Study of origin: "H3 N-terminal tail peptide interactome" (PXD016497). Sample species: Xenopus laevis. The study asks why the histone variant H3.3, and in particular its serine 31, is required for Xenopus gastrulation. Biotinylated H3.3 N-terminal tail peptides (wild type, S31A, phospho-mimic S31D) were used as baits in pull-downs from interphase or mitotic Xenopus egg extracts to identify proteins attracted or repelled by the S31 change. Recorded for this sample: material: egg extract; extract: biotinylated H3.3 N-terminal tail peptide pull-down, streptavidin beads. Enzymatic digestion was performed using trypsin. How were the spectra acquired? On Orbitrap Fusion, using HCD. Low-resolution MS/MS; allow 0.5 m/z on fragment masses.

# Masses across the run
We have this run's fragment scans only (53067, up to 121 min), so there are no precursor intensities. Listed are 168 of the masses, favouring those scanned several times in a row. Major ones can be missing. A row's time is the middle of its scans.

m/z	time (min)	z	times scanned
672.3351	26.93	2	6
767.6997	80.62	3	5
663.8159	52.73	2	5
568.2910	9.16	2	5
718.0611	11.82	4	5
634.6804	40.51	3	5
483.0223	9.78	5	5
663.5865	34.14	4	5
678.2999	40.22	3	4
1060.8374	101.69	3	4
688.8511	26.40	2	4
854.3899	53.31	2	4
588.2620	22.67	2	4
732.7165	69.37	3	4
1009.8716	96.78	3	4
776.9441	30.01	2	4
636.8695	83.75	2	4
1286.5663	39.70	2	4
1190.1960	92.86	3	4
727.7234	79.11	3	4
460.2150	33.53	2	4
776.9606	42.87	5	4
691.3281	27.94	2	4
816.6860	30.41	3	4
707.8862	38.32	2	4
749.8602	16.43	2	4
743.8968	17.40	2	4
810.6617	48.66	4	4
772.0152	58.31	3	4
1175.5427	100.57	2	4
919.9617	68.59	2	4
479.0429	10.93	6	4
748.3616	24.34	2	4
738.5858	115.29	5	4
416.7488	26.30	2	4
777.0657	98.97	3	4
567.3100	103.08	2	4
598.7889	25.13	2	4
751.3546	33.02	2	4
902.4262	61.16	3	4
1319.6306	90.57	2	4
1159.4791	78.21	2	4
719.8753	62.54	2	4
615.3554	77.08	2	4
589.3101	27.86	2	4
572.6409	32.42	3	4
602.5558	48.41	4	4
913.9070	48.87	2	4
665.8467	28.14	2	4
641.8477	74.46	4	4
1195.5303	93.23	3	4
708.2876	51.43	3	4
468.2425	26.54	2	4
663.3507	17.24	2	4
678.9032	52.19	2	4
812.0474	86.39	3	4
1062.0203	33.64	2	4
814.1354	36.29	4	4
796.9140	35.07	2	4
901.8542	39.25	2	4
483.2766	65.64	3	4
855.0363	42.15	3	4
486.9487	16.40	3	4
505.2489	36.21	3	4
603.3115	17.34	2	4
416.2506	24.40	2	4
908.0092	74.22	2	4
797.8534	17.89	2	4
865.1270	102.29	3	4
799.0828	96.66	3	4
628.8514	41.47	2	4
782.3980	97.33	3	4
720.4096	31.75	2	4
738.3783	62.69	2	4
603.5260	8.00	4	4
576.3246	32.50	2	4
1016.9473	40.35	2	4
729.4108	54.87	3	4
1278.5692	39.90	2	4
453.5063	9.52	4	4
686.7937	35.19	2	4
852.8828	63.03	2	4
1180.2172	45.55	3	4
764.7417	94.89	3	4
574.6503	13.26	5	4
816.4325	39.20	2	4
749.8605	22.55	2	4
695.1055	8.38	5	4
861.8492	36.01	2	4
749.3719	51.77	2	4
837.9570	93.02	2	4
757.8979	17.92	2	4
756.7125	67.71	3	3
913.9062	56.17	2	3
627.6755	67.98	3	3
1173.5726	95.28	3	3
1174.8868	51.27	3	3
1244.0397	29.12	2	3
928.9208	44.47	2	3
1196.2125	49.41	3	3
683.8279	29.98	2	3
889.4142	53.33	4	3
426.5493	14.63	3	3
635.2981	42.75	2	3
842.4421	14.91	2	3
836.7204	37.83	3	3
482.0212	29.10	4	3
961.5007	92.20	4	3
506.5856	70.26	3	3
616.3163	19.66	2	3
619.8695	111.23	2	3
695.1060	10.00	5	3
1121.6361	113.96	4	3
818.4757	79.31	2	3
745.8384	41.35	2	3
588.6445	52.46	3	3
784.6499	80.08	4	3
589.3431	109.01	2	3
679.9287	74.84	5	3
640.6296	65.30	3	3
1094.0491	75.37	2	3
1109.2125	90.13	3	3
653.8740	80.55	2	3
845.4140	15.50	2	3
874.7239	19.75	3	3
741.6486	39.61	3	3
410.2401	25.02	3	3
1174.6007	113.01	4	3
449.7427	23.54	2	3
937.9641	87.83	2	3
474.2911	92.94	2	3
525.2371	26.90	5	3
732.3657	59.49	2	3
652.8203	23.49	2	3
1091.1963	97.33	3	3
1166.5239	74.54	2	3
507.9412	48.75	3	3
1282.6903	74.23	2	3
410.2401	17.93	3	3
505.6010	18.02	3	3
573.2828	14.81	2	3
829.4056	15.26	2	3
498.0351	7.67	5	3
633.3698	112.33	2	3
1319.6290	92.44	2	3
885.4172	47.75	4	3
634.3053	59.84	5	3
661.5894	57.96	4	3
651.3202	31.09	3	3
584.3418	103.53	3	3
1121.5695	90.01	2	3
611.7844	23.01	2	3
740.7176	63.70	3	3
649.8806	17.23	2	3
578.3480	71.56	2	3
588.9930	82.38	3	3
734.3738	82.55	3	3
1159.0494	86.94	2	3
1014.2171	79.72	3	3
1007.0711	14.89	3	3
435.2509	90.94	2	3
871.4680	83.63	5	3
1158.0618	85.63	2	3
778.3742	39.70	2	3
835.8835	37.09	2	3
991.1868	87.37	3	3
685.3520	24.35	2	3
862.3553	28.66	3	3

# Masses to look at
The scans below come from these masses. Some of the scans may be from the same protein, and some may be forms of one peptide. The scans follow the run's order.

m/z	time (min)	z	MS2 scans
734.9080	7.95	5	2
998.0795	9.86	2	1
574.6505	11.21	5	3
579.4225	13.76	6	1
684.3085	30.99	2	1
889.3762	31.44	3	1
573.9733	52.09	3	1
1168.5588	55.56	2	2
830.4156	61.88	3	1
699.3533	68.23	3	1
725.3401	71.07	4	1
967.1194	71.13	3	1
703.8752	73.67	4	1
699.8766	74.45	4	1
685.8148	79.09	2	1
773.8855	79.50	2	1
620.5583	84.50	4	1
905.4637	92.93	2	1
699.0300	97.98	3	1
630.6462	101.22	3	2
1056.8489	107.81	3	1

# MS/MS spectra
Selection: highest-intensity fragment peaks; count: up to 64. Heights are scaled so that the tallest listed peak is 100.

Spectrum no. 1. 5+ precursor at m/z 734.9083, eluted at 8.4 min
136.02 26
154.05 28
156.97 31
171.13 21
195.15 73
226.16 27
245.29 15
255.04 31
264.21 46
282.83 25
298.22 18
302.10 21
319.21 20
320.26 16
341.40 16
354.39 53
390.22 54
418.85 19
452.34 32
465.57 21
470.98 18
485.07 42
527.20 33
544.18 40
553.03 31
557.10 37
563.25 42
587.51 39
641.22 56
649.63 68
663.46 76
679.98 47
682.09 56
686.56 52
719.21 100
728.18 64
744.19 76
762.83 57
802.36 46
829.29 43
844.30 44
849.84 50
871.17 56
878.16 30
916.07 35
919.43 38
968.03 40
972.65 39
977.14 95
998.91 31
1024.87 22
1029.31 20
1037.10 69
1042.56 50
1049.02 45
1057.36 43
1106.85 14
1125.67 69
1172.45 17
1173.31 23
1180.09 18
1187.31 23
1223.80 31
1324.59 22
What each peak is: 319.21 -> y3 | 390.22 -> y4 | 1029.31 -> y20 2+ | 686.56 -> y20 3+ | 1173.31 -> y23 2+ | 919.43 -> y27 3+ | 195.15 -> b2 | 829.29 -> b9 | 663.46 -> b14 2+ | 302.10 -> y3-NH3 | 527.20 -> y5 or b6 | 871.17 -> y25 3+ or b19-H2O 2+ | 1049.02 -> y31 3+ or b32 3+ | 136.02 -> Y immonium
Suggested sequence: HGSTSGQSSSSGQHDSSSGQSSSYGQHESASHHASGR (0.90)
Source protein: Hornerin (HRNR, Q86YZ3, Homo sapiens), a common contaminant

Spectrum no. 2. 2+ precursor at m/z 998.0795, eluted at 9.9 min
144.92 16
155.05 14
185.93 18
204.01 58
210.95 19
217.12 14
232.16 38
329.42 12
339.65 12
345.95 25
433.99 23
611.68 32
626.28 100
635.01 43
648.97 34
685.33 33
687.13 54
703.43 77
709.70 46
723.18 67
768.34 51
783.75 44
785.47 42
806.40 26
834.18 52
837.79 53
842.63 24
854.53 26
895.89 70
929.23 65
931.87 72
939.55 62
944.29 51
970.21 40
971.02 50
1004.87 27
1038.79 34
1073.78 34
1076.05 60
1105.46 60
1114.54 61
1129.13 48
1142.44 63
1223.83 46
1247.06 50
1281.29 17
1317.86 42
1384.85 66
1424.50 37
What each peak is: none made
Suggested sequence: unknown

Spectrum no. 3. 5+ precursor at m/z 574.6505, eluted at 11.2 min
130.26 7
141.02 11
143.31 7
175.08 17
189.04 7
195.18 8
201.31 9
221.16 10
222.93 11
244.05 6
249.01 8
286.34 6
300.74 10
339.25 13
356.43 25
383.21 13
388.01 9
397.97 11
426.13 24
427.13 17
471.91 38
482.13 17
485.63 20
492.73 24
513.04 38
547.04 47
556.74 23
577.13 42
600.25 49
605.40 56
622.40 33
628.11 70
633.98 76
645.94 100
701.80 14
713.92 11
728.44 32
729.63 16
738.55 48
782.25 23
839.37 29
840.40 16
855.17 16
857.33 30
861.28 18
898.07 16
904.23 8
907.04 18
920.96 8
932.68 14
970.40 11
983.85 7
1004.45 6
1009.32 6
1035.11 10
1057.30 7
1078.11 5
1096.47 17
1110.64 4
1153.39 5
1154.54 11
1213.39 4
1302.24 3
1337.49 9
What each peak is: 175.08 -> y1 | 426.13 -> y4 | 513.04 -> y5 | 600.25 -> y6 | 300.74 -> y6 2+ | 728.44 -> y7 | 1009.32 -> y10 | 1096.47 -> y11 | 1153.39 -> y12 | 577.13 -> y12 2+ | 645.94 -> y13 2+ | 738.55 -> y15 2+ | 492.73 -> y15 3+ | 547.04 -> y16 3+ | 907.04 -> y18 2+ | 605.40 -> y18 3+ | 633.98 -> y19 3+ | 482.13 -> b4 | 857.33 -> b9 | 970.40 -> b10 | 485.63 -> b10 2+ | 1057.30 -> b11 | 898.07 -> y18-H2O 2+ | 782.25 -> b8-H2O | 839.37 -> b9-H2O | 189.04 -> a2 | 729.63 -> y7 isotope | 840.40 -> b9-H2O isotope
Suggested sequence: SEQHGSSSGLSSSYGQHGSGSHQSSGHGR (0.99)
Source protein: Hornerin (HRNR, Q86YZ3, Homo sapiens), a common contaminant

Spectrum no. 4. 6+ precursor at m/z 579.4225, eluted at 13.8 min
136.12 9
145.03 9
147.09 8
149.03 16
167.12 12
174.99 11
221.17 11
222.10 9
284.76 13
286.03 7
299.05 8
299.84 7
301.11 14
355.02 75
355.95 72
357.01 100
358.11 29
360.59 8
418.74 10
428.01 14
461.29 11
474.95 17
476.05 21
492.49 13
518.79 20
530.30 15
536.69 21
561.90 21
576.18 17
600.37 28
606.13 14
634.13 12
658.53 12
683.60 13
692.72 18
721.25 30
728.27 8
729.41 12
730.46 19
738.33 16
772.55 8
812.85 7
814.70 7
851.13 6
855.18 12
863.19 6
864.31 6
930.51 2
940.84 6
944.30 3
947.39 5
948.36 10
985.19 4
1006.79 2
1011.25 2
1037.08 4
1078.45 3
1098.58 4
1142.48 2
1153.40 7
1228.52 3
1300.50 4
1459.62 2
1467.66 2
Relative to scan 3, this peptide measures about 602.28 Da heavier. Recurring here: scan 3's y1, y6, y7, y12, y15 2+ and y19 3+. Moved by the same mass: that scan's b9 to 1459.62 (b15 here).
What each peak is: 174.99 -> y1 | 600.37 -> y6 | 728.27 -> y7 | 1153.40 -> y12 | 738.33 -> y15 2+ | 863.19 -> y17 2+ | 576.18 -> y17 3+ | 634.13 -> y19 3+ | 145.03 -> b2 | 947.39 -> b9 | 1228.52 -> b12 | 658.53 -> b13 2+ | 1459.62 -> b15 | 730.46 -> b15 2+ | 1078.45 -> y11-H2O | 930.51 -> b9-NH3 | 136.12 -> Y immonium
Suggested sequence: SGQSSRSEQHGSSSGLSSSYGQHGSGSHQSSGHGR (0.90)
Source protein: Hornerin (HRNR, Q86YZ3, Homo sapiens), a common contaminant

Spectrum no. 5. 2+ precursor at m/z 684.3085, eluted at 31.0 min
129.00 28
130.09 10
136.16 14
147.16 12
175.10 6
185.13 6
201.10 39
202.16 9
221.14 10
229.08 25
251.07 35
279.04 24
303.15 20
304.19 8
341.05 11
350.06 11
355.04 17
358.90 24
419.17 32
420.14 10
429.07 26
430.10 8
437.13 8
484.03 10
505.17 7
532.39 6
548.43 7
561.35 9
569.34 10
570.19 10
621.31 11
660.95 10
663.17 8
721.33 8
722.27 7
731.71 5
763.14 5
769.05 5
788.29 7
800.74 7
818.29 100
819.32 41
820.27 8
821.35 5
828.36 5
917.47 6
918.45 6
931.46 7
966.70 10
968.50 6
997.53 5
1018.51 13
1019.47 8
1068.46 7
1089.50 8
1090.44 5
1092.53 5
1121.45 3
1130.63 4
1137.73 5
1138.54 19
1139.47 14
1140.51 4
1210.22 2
What each peak is: 175.10 -> y1 | 303.15 -> y2 | 505.17 -> y4 | 721.33 -> y6 | 818.29 -> y7 | 931.46 -> y8 | 1018.51 -> y9 | 1089.50 -> y10 | 279.04 -> b2 | 350.06 -> b3 | 437.13 -> b4 | 419.17 -> b4-H2O | 251.07 -> a2 | 136.16 -> Y immonium | 420.14 -> b4-H2O isotope | 819.32 -> y7 isotope | 1019.47 -> y9 isotope | 1090.44 -> y10 isotope
Suggested sequence: DYASLPSESDQR (0.99)
Source protein: Syntaxin-7 (stx7.L, Q7ZWP6)

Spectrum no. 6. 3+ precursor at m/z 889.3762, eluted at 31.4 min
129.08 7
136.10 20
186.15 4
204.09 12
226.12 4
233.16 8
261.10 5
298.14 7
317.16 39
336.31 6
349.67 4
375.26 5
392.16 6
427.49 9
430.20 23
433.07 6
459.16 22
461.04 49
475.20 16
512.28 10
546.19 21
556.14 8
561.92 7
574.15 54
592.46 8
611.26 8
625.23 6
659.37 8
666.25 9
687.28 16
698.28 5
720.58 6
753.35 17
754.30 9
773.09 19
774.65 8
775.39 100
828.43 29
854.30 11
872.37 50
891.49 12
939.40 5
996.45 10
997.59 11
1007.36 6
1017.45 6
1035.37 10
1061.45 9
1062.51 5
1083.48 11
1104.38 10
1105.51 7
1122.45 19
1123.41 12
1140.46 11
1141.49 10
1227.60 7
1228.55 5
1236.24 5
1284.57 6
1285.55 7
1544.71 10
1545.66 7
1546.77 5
What each peak is: 336.31 -> y3 | 666.25 -> y6 | 753.35 -> y7 | 939.40 -> y8 | 996.45 -> y9 | 1083.48 -> y10 | 1140.46 -> y11 | 1284.57 -> y13 | 1544.71 -> y15 | 773.09 -> y15 2+ | 611.26 -> b7 | 698.28 -> b8 | 349.67 -> b8 2+ | 872.37 -> b10 | 1035.37 -> b11 | 1122.45 -> b12 | 720.58 -> b15 2+ | 261.10 -> y2-H2O | 475.20 -> y4-NH3 | 854.30 -> b10-H2O | 1017.45 -> b11-H2O | 1104.38 -> b12-H2O | 1007.36 -> a11 | 136.10 -> Y immonium | 754.30 -> y7 isotope | 1123.41 -> b12 isotope | 1545.66 -> y15 isotope
Suggested sequence: HGSGSGQSSSYSPYGSGSGWSSSRGPY (0.99)
Source protein: Hornerin (HRNR, Q86YZ3, Homo sapiens), a common contaminant

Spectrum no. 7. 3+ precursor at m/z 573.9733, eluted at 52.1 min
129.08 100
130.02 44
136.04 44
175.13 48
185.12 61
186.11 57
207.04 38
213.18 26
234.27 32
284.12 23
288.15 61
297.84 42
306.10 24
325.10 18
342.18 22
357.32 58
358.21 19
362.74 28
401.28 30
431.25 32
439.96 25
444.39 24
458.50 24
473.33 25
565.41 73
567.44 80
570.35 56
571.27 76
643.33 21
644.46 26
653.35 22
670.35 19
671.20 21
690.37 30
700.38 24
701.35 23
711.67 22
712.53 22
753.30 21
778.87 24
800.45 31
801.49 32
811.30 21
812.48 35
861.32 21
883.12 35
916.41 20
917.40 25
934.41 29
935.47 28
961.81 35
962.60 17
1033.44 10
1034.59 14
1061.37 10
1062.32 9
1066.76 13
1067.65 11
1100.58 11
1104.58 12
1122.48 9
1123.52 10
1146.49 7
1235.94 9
What each peak is: 175.13 -> y1 | 473.33 -> y4 | 700.38 -> y6 | 801.49 -> y7 | 401.28 -> y7 2+ | 711.67 -> y13 2+ | 129.08 -> b2 | 570.35 -> b7 | 671.20 -> b8 | 653.35 -> b8-H2O
Suggested sequence: AGAVLASTTM(ox)TNLQVAR (0.75); or none of these (0.25)
Source protein: E1A-binding protein p400 isoform X1 (LOC108707142, A0A1L8HQH6), if the peptide is right

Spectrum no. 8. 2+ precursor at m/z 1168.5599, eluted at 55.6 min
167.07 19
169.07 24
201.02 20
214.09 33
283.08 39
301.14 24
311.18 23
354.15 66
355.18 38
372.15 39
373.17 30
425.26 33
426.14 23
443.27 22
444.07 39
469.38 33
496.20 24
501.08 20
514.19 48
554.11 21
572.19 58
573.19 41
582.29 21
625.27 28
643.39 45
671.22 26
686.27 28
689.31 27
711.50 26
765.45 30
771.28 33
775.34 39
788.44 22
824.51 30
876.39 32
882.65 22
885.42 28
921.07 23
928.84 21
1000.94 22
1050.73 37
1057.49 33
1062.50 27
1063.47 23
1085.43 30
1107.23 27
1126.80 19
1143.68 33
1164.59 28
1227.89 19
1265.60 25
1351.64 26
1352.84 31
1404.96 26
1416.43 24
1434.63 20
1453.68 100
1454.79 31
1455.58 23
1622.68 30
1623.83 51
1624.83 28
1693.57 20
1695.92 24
What each peak is: 444.07 -> y4 | 775.34 -> y7 | 1062.50 -> y10 | 1351.64 -> y13 | 1622.68 -> y16 | 214.09 -> b3 | 372.15 -> b5 | 443.27 -> b6 | 514.19 -> b7 | 643.39 -> b8 | 771.28 -> b10 | 671.22 -> y6-NH3 | 1434.63 -> y14-H2O | 354.15 -> b5-H2O | 496.20 -> b7-H2O | 625.27 -> b8-H2O | 686.27 -> a9 | 1063.47 -> y10 isotope
Suggested sequence: AAAASAAEAGITSTTGDDSDEALLK (0.95)
Source protein: a variant or close relative of 26S proteasome non-ATPase regulatory subunit 4 (Xrpn10c, Q7ZTP3)

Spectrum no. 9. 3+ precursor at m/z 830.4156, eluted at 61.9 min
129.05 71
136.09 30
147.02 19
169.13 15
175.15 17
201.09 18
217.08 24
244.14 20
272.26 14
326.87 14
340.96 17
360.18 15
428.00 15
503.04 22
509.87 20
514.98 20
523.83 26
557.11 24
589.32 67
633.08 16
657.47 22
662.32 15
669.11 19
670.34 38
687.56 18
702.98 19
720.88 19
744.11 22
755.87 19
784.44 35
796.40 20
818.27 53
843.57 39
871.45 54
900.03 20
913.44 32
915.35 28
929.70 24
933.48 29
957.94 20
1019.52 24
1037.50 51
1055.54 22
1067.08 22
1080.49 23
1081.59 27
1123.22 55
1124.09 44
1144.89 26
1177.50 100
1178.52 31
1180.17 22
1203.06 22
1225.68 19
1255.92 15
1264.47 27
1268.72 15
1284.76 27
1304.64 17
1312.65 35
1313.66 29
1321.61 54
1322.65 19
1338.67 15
What each peak is: 818.27 -> y7 | 933.48 -> y8 | 1080.49 -> y9 | 1177.50 -> y10 | 589.32 -> y10 2+ | 1264.47 -> y11 | 633.08 -> y11 2+ | 1321.61 -> y12 | 1067.08 -> y20 2+ | 136.09 -> b2 2+ | 670.34 -> b6 | 784.44 -> b7 | 871.45 -> b8 | 1055.54 -> b10 | 1225.68 -> b12 | 1312.65 -> b13 | 915.35 -> y8-H2O | 957.94 -> y18-H2O 2+ | 1037.50 -> b10-H2O | 1178.52 -> y10 isotope | 1313.66 -> b13 isotope | 1322.65 -> y12 isotope
Suggested sequence: LRSEALNSPSLGSPFDNTARDEL (0.99)
Source protein: Procollagen galactosyltransferase 1-A (colgalt1-a, A0JPH3)

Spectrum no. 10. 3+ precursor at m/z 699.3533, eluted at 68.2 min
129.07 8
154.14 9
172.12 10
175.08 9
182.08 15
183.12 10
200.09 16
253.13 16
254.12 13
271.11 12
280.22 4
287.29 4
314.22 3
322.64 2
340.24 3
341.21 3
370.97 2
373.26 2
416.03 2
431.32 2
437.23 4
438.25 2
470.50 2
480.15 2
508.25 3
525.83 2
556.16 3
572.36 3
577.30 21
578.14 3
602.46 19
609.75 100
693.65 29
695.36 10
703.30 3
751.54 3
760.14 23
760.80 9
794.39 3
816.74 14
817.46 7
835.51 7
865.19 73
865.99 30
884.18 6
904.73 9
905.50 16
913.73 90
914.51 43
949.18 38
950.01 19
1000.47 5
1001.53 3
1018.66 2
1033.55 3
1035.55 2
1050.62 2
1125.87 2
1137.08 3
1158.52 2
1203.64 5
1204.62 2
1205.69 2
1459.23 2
What each peak is: 175.08 -> y1 | 1203.64 -> y9 | 602.46 -> y9 2+ | 695.36 -> y11 2+ | 760.14 -> y12 2+ | 816.74 -> y13 2+ | 865.19 -> y14 2+ | 577.30 -> y14 3+ | 913.73 -> y15 2+ | 609.75 -> y15 3+ | 949.18 -> y16 2+ | 200.09 -> b2 | 271.11 -> b3 | 556.16 -> y4-NH3 | 1000.47 -> y7-NH3 | 904.73 -> y15-H2O 2+ | 182.08 -> b2-H2O | 253.13 -> b3-H2O | 172.12 -> a2 | 340.24 -> a4 | 437.23 -> a5 | 693.65 -> precursor-H2O 3+ | 1001.53 -> y7-NH3 isotope | 1204.62 -> y9 isotope
Suggested sequence: QAAPPIEADSVWEELRER (0.99)
Source protein: Pre-mRNA-processing factor 40 homolog A (prpf40a.S, A0A974H183)

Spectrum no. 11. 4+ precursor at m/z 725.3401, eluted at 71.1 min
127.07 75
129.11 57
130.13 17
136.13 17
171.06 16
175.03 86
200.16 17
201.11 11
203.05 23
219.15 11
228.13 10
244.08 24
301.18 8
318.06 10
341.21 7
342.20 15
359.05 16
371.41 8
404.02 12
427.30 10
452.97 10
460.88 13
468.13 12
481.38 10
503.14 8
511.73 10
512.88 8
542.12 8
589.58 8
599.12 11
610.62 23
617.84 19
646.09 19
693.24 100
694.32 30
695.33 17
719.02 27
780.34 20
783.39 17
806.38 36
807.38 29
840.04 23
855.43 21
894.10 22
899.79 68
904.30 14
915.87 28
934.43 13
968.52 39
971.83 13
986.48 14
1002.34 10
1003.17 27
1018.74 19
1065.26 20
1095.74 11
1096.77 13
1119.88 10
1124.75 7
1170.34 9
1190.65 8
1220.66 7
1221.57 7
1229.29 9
What each peak is: 175.03 -> y1 | 693.24 -> y6 | 806.38 -> y7 | 934.43 -> y8 | 617.84 -> y11 2+ | 719.02 -> y13 2+ | 840.04 -> y15 2+ | 904.30 -> y16 2+ | 968.52 -> y17 2+ | 646.09 -> y17 3+ | 780.34 -> y21 3+ | 899.79 -> y24 3+ | 203.05 -> b2 | 318.06 -> b3 | 1220.66 -> b11 | 694.32 -> y6 isotope
Suggested sequence: AMDQDFGVVKEEISDDNAKLPCFNGR (0.98)
Source protein: Segment polarity protein dishevelled homolog DVL-2 isoform X1 (dvl2.L, A0A8J1MGW3)

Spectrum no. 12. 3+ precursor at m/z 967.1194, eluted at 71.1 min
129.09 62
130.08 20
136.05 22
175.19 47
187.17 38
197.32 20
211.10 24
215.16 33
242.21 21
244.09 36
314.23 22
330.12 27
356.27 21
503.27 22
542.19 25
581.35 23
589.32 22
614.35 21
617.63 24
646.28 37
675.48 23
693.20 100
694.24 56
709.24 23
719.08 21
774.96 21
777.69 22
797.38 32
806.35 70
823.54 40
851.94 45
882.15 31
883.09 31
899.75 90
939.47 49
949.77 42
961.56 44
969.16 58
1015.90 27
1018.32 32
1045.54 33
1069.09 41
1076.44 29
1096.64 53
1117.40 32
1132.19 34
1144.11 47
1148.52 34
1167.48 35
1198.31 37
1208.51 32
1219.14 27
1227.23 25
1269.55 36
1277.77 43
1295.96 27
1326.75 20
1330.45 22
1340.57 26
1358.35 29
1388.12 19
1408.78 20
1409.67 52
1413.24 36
What each peak is: 175.19 -> y1 | 693.20 -> y6 | 806.35 -> y7 | 503.27 -> y9 2+ | 617.63 -> y11 2+ | 719.08 -> y13 2+ | 646.28 -> y17 3+ | 1018.32 -> y18 2+ | 1227.23 -> y22 2+ | 899.75 -> y24 3+ | 851.94 -> b23 3+ | 675.48 -> b12 2+ or y12 2+ | 694.24 -> y6 isotope
Suggested sequence: AMDQDFGVVKEEISDDNAKLPCFNGR at M+1 (0.70); or none of these (0.30)
Source protein: Segment polarity protein dishevelled homolog DVL-2 isoform X1 (dvl2.L, A0A8J1MGW3), if the peptide is right

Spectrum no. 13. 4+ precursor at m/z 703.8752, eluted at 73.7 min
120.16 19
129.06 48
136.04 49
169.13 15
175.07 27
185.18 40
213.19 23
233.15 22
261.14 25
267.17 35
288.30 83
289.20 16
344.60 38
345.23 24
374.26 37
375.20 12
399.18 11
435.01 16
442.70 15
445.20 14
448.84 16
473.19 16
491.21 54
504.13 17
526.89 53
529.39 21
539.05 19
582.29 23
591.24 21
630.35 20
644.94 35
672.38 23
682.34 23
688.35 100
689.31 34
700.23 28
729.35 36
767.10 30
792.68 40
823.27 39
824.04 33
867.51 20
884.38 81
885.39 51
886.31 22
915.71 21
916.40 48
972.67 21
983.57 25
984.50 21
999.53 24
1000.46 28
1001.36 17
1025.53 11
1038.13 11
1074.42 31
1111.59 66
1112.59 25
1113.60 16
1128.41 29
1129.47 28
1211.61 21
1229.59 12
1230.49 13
What each peak is: 175.07 -> y1 | 288.30 -> y2 | 504.13 -> y4 | 591.24 -> y5 | 688.35 -> y6 | 344.60 -> y6 2+ | 884.38 -> y8 | 442.70 -> y8 2+ | 983.57 -> y9 | 1111.59 -> y10 | 792.68 -> y14 2+ | 213.19 -> b2 | 999.53 -> b8 | 1128.41 -> b9 | 1229.59 -> b10 | 915.71 -> b15 2+ | 1211.61 -> b10-H2O | 185.18 -> a2 | 867.51 -> y22 3+ or y8-NH3 | 136.04 -> Y immonium | 689.31 -> y6 isotope | 885.39 -> y8 isotope | 1112.59 -> y10 isotope
Suggested sequence: VIYHLDEEETPYLVKVPVPSTDIR (0.99)
Source protein: a variant or close relative of Segment polarity protein dishevelled homolog DVL-2 isoform X1 (dvl2.L, A0A8J1MGW3)

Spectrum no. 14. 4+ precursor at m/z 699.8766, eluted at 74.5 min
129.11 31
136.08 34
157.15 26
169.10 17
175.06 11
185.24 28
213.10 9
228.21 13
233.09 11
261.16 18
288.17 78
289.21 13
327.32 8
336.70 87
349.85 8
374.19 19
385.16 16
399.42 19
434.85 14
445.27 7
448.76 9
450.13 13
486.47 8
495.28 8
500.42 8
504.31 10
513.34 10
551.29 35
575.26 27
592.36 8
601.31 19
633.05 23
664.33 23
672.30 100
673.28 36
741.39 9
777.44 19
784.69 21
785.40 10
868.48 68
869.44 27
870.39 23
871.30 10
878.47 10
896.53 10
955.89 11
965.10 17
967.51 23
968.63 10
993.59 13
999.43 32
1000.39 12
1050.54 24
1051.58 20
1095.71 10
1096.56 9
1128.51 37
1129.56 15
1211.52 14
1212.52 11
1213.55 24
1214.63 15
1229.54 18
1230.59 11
What each peak is: 175.06 -> y1 | 288.17 -> y2 | 504.31 -> y4 | 575.26 -> y5 | 672.30 -> y6 | 336.70 -> y6 2+ | 868.48 -> y8 | 434.85 -> y8 2+ | 967.51 -> y9 | 1095.71 -> y10 | 784.69 -> y14 2+ | 213.10 -> b2 | 513.34 -> b4 | 741.39 -> b6 | 999.43 -> b8 | 500.42 -> b8 2+ | 1128.51 -> b9 | 1229.54 -> b10 | 965.10 -> b16 2+ | 385.16 -> y3-H2O | 495.28 -> b4-H2O | 1211.52 -> b10-H2O or y21 2+ | 136.08 -> Y immonium | 673.28 -> y6 isotope | 869.44 -> y8 isotope | 968.63 -> y9 isotope | 1000.39 -> b8 isotope | 1096.56 -> y10 isotope | 1129.56 -> b9 isotope | 1230.59 -> b10 isotope
Suggested sequence: VIYHLDEEETPYLVKVPVPATDIR (0.99)
Source protein: Segment polarity protein dishevelled homolog DVL-2 isoform X1 (dvl2.L, A0A8J1MGW3)

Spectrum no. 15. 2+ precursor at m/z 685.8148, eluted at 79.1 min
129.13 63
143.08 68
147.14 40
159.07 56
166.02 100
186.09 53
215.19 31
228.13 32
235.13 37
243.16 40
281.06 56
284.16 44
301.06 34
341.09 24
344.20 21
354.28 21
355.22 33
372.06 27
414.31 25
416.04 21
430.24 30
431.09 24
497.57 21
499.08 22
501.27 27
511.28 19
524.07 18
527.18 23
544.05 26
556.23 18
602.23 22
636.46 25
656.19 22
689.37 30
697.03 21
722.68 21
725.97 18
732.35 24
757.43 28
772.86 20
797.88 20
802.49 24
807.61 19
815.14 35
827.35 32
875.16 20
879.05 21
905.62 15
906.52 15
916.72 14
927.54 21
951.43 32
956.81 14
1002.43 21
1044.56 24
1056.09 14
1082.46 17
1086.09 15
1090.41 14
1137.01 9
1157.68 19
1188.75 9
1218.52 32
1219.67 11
What each peak is: 166.02 -> y1 | 281.06 -> y2 | 827.35 -> y7 | 416.04 -> b4 | 544.05 -> b5 | 1090.41 -> b10 | 284.16 -> b3-H2O | 527.18 -> b5-NH3 | 1002.43 -> b9-NH3
Suggested sequence: ATENQFTLNADF (0.90)
Source protein: Ribonucleoside-diphosphate reductase subunit M2 (rrm2.L, Q6IP47)

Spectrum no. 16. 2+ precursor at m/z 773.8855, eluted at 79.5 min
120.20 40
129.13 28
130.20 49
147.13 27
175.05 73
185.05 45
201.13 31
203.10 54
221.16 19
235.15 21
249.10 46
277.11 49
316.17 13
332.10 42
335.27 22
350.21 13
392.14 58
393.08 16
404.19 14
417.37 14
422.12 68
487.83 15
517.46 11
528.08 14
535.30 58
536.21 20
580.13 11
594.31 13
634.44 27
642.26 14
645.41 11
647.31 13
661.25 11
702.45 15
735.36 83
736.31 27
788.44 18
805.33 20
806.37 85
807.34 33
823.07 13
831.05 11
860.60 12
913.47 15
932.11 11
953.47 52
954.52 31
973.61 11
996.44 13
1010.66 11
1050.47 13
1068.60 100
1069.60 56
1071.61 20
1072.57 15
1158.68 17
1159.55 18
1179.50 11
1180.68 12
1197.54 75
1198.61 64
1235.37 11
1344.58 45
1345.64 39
What each peak is: 147.13 -> y1 | 335.27 -> y3 | 422.12 -> y4 | 535.30 -> y5 | 634.44 -> y6 | 735.36 -> y7 | 806.37 -> y8 | 953.47 -> y9 | 1068.60 -> y10 | 1197.54 -> y11 | 1344.58 -> y12 | 203.10 -> b2 | 350.21 -> b3 | 594.31 -> b5 | 913.47 -> b8 | 129.13 -> y1-H2O | 788.44 -> y8-H2O | 1050.47 -> y10-H2O | 1179.50 -> y11-H2O | 185.05 -> b2-H2O | 332.10 -> b3-H2O | 175.05 -> a2 | 404.19 -> y4-H2O or y8 2+ | 120.20 -> F immonium | 536.21 -> y5 isotope | 736.31 -> y7 isotope | 807.34 -> y8 isotope | 954.52 -> y9 isotope | 1069.60 -> y10 isotope | 1198.61 -> y11 isotope | 1345.64 -> y12 isotope
Suggested sequence: TTFEDFATVISSTK (0.99)
Source protein: Pre-mRNA-processing factor 40 homolog A (prpf40a.S, A0A974H183)

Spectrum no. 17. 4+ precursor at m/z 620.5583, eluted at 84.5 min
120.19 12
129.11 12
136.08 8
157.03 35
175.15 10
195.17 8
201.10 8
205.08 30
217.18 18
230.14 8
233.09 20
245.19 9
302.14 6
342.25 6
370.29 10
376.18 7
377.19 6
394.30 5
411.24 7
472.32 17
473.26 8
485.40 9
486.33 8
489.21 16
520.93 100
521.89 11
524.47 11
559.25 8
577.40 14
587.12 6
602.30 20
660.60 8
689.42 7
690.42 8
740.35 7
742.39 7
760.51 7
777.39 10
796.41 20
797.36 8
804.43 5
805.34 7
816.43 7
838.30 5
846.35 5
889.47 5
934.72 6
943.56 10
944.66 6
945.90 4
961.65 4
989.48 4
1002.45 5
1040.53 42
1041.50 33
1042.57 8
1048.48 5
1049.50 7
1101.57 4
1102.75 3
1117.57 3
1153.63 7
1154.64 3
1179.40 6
What each peak is: 175.15 -> y1 | 376.18 -> y3 | 489.21 -> y4 | 602.30 -> y5 | 370.29 -> y6 2+ | 796.41 -> y7 | 943.56 -> y8 | 1040.53 -> y9 | 520.93 -> y9 2+ | 1153.63 -> y10 | 577.40 -> y10 2+ | 838.30 -> y14 2+ | 559.25 -> y14 3+ | 233.09 -> b2 | 804.43 -> b7 | 1048.48 -> b9 | 1179.40 -> b10 | 157.03 -> y1-H2O | 205.08 -> a2 | 245.19 -> y4 2+ or y2-NH3 | 120.19 -> F immonium | 797.36 -> y7 isotope | 944.66 -> y8 isotope | 1041.50 -> y9 isotope | 1154.64 -> y10 isotope
Suggested sequence: TMTQKDVEDMFLPFGHIINSR (0.99)
Source protein: ELAV-like protein 1-B (elavl1-b, Q5U259) (or a close relative)

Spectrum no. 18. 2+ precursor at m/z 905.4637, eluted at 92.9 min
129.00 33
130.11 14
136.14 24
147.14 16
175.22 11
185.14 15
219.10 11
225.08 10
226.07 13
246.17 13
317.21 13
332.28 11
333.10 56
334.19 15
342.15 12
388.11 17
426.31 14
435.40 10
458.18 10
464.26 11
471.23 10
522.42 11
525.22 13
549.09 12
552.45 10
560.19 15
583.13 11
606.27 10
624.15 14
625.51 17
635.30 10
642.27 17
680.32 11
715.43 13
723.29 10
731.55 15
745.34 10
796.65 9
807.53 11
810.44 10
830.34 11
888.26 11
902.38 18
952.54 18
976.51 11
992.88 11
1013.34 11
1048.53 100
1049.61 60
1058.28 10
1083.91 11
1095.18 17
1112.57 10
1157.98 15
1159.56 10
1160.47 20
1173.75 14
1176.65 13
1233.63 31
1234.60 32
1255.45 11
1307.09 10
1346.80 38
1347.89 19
What each peak is: 147.14 -> y1 | 522.42 -> y4 | 635.30 -> y5 | 807.53 -> y7 | 1048.53 -> y10 | 1176.65 -> y11 | 1233.63 -> y12 | 1346.80 -> y13 | 796.65 -> y15 2+ | 219.10 -> b2 | 333.10 -> b3 | 464.26 -> b4 | 129.00 -> y1-H2O | 1159.56 -> y11-NH3 | 560.19 -> b5-NH3 | 745.34 -> b7-NH3 | 606.27 -> a6 | 1049.61 -> y10 isotope | 1347.89 -> y13 isotope
Suggested sequence: FANMLGQPGSTALDLFK (0.99)
Source protein: Pre-mRNA-processing factor 40 homolog A (prpf40a.S, A0A974H183)

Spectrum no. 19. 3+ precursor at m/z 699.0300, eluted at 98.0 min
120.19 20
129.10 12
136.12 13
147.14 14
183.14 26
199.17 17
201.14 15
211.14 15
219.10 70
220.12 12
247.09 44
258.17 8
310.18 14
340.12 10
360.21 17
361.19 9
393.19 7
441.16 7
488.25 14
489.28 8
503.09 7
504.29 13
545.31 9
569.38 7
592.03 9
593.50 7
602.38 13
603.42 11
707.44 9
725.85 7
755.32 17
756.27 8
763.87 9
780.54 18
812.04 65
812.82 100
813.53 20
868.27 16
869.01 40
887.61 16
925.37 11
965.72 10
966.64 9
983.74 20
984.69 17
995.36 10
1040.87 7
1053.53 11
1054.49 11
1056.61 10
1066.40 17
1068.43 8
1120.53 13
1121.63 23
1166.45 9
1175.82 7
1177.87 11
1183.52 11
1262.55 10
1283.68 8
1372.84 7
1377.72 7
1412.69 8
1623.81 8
What each peak is: 147.14 -> y1 | 310.18 -> y2 | 441.16 -> y3 | 569.38 -> y4 | 755.32 -> y5 | 1120.53 -> y8 | 1283.68 -> y9 | 1412.69 -> y10 | 812.04 -> y12 2+ | 925.37 -> y14 2+ | 247.09 -> b2 | 360.21 -> b3 | 488.25 -> b8 2+ | 129.10 -> y1-H2O | 219.10 -> a2 | 868.27 -> y13 2+ or y6 | 136.12 -> Y immonium | 756.27 -> y5 isotope
Suggested sequence: FVILPIEYHDIWQMYK (0.99)
Source protein: Ribonucleoside-diphosphate reductase subunit M2 (rrm2.L, Q6IP47)

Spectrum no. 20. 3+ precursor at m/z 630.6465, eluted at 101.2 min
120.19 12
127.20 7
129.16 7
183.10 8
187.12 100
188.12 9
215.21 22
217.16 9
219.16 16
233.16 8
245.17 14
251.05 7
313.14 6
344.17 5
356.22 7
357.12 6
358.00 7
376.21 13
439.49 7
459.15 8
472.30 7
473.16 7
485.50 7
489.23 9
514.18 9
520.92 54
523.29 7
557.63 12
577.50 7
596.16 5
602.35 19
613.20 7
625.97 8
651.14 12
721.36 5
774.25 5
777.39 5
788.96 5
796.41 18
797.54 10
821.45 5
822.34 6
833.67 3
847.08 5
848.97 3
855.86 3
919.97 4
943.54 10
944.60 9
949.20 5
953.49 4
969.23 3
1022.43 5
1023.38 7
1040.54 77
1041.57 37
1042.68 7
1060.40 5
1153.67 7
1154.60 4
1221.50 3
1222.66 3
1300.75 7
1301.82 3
Against scan 17, this peptide measures about 589.29 Da lighter. The peaks in common include scan 17's y4, y5, y7, y8, y9, y9 2+, y10 and y10 2+. Moved by the same mass: that scan's b7 to 215.21 (b2 here), b9 to 459.15 (b4 here).
What each peak is: 376.21 -> y3 | 489.23 -> y4 | 602.35 -> y5 | 796.41 -> y7 | 943.54 -> y8 | 1040.54 -> y9 | 520.92 -> y9 2+ | 1153.67 -> y10 | 577.50 -> y10 2+ | 1300.75 -> y11 | 651.14 -> y11 2+ | 215.21 -> b2 | 344.17 -> b3 | 459.15 -> b4 | 721.36 -> y6-H2O | 187.12 -> a2 | 822.34 -> a7 | 245.17 -> y4 2+ or y2-NH3 | 120.19 -> F immonium | 797.54 -> y7 isotope | 1041.57 -> y9 isotope | 1154.60 -> y10 isotope | 1301.82 -> y11 isotope
Suggested sequence: DVEDMFLPFGHIINSR (0.99)
Source protein: ELAV-like protein 1-B (elavl1-b, Q5U259) (or a close relative)

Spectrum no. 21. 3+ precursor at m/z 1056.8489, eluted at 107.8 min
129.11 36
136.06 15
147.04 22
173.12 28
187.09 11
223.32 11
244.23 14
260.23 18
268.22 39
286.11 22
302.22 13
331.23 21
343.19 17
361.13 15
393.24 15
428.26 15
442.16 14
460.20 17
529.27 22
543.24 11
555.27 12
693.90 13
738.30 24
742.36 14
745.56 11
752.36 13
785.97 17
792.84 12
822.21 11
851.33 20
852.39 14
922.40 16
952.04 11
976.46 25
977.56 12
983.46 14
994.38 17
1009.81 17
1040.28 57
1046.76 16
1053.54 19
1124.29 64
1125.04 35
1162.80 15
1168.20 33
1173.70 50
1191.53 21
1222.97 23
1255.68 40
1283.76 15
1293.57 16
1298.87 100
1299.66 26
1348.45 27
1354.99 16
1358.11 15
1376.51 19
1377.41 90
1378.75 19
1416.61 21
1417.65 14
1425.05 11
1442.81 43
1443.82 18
What each peak is: 147.04 -> y1 | 260.23 -> y2 | 331.23 -> y3 | 460.20 -> y4 | 738.30 -> y6 | 851.33 -> y7 | 1053.54 -> y9 | 1416.61 -> y12 | 752.36 -> y13 2+ | 1173.70 -> y20 2+ | 1298.87 -> y22 2+ | 1348.45 -> y23 2+ | 1376.51 -> y24 2+ | 173.12 -> b2 | 286.11 -> b3 | 1354.99 -> b24 2+ | 129.11 -> y1-H2O | 442.16 -> y4-H2O | 792.84 -> y14-H2O 2+ | 555.27 -> b6-H2O | 922.40 -> y8 or b9 | 1124.29 -> y19 2+ or b20 2+ | 136.06 -> Y immonium | 852.39 -> y7 isotope | 1417.65 -> y12 isotope
Suggested sequence: ATIMGVSYVPFREDVSTFDMALYDEALK (0.99)
Source protein: LOC495401 protein (rpa3.L, Q5U510)

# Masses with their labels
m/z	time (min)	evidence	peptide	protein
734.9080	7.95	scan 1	HGSTSGQSSSSGQHDSSSGQSSSYGQHESASHHASGR	HRNR of Homo sapiens, a contaminant
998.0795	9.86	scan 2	not assigned	-
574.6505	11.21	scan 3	SEQHGSSSGLSSSYGQHGSGSHQSSGHGR	HRNR of Homo sapiens, a contaminant
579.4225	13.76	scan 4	SGQSSRSEQHGSSSGLSSSYGQHGSGSHQSSGHGR	HRNR of Homo sapiens, a contaminant
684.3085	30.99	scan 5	DYASLPSESDQR	stx7.L
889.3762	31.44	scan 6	HGSGSGQSSSYSPYGSGSGWSSSRGPY	HRNR of Homo sapiens, a contaminant
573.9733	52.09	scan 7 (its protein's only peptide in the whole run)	AGAVLASTTM(ox)TNLQVAR (uncertain)	E1A-binding protein p400 isoform X1 (A0A1L8HQH6), if the peptide is right (rests on one peptide)
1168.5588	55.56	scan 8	AAAASAAEAGITSTTGDDSDEALLK	a variant or close relative of Xrpn10c
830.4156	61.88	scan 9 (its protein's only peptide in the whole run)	LRSEALNSPSLGSPFDNTARDEL	colgalt1-a (rests on one peptide)
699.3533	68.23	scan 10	QAAPPIEADSVWEELRER	prpf40a.S
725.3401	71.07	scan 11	AMDQDFGVVKEEISDDNAKLPCFNGR	dvl2.L
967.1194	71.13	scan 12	AMDQDFGVVKEEISDDNAKLPCFNGR at M+1 (uncertain)	dvl2.L, if the peptide is right
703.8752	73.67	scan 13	VIYHLDEEETPYLVKVPVPSTDIR	a variant or close relative of dvl2.L
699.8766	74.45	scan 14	VIYHLDEEETPYLVKVPVPATDIR	dvl2.L
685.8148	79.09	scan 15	ATENQFTLNADF	rrm2.L
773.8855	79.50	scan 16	TTFEDFATVISSTK	prpf40a.S
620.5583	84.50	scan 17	TMTQKDVEDMFLPFGHIINSR	elavl1-b (or a close relative)
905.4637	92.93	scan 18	FANMLGQPGSTALDLFK	prpf40a.S
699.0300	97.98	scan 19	FVILPIEYHDIWQMYK	rrm2.L
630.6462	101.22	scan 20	DVEDMFLPFGHIINSR	elavl1-b (or a close relative)
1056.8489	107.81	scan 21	ATIMGVSYVPFREDVSTFDMALYDEALK	rpa3.L

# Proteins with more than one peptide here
- Scans 1, 3, 4 and 6: 4 peptides of Hornerin (HRNR, Q86YZ3, Homo sapiens), a common contaminant. These scans cover residues 733-767, 844-880 and 1484-1510 of its 2850 residues.
- Scans 10, 16 and 18: 3 peptides of Pre-mRNA-processing factor 40 homolog A (prpf40a.S, A0A974H183). These scans cover residues 584-600, 632-645 and 694-711 of its 907 residues.
- Scans 11, 13 and 14: 3 peptides of Segment polarity protein dishevelled homolog DVL-2 isoform X1 (dvl2.L, A0A8J1MGW3) or of its close relatives. Scan 12 may belong here too.
- Scans 15 and 19: 2 peptides of Ribonucleoside-diphosphate reductase subunit M2 (rrm2.L, Q6IP47). These scans cover residues 97-112 and 395-406 of its 406 residues.
- Scans 17 and 20: 2 peptides of ELAV-like protein 1-B (elavl1-b, Q5U259). These scans cover residues 116-136 of its 326 residues. Each could also come from a close relative.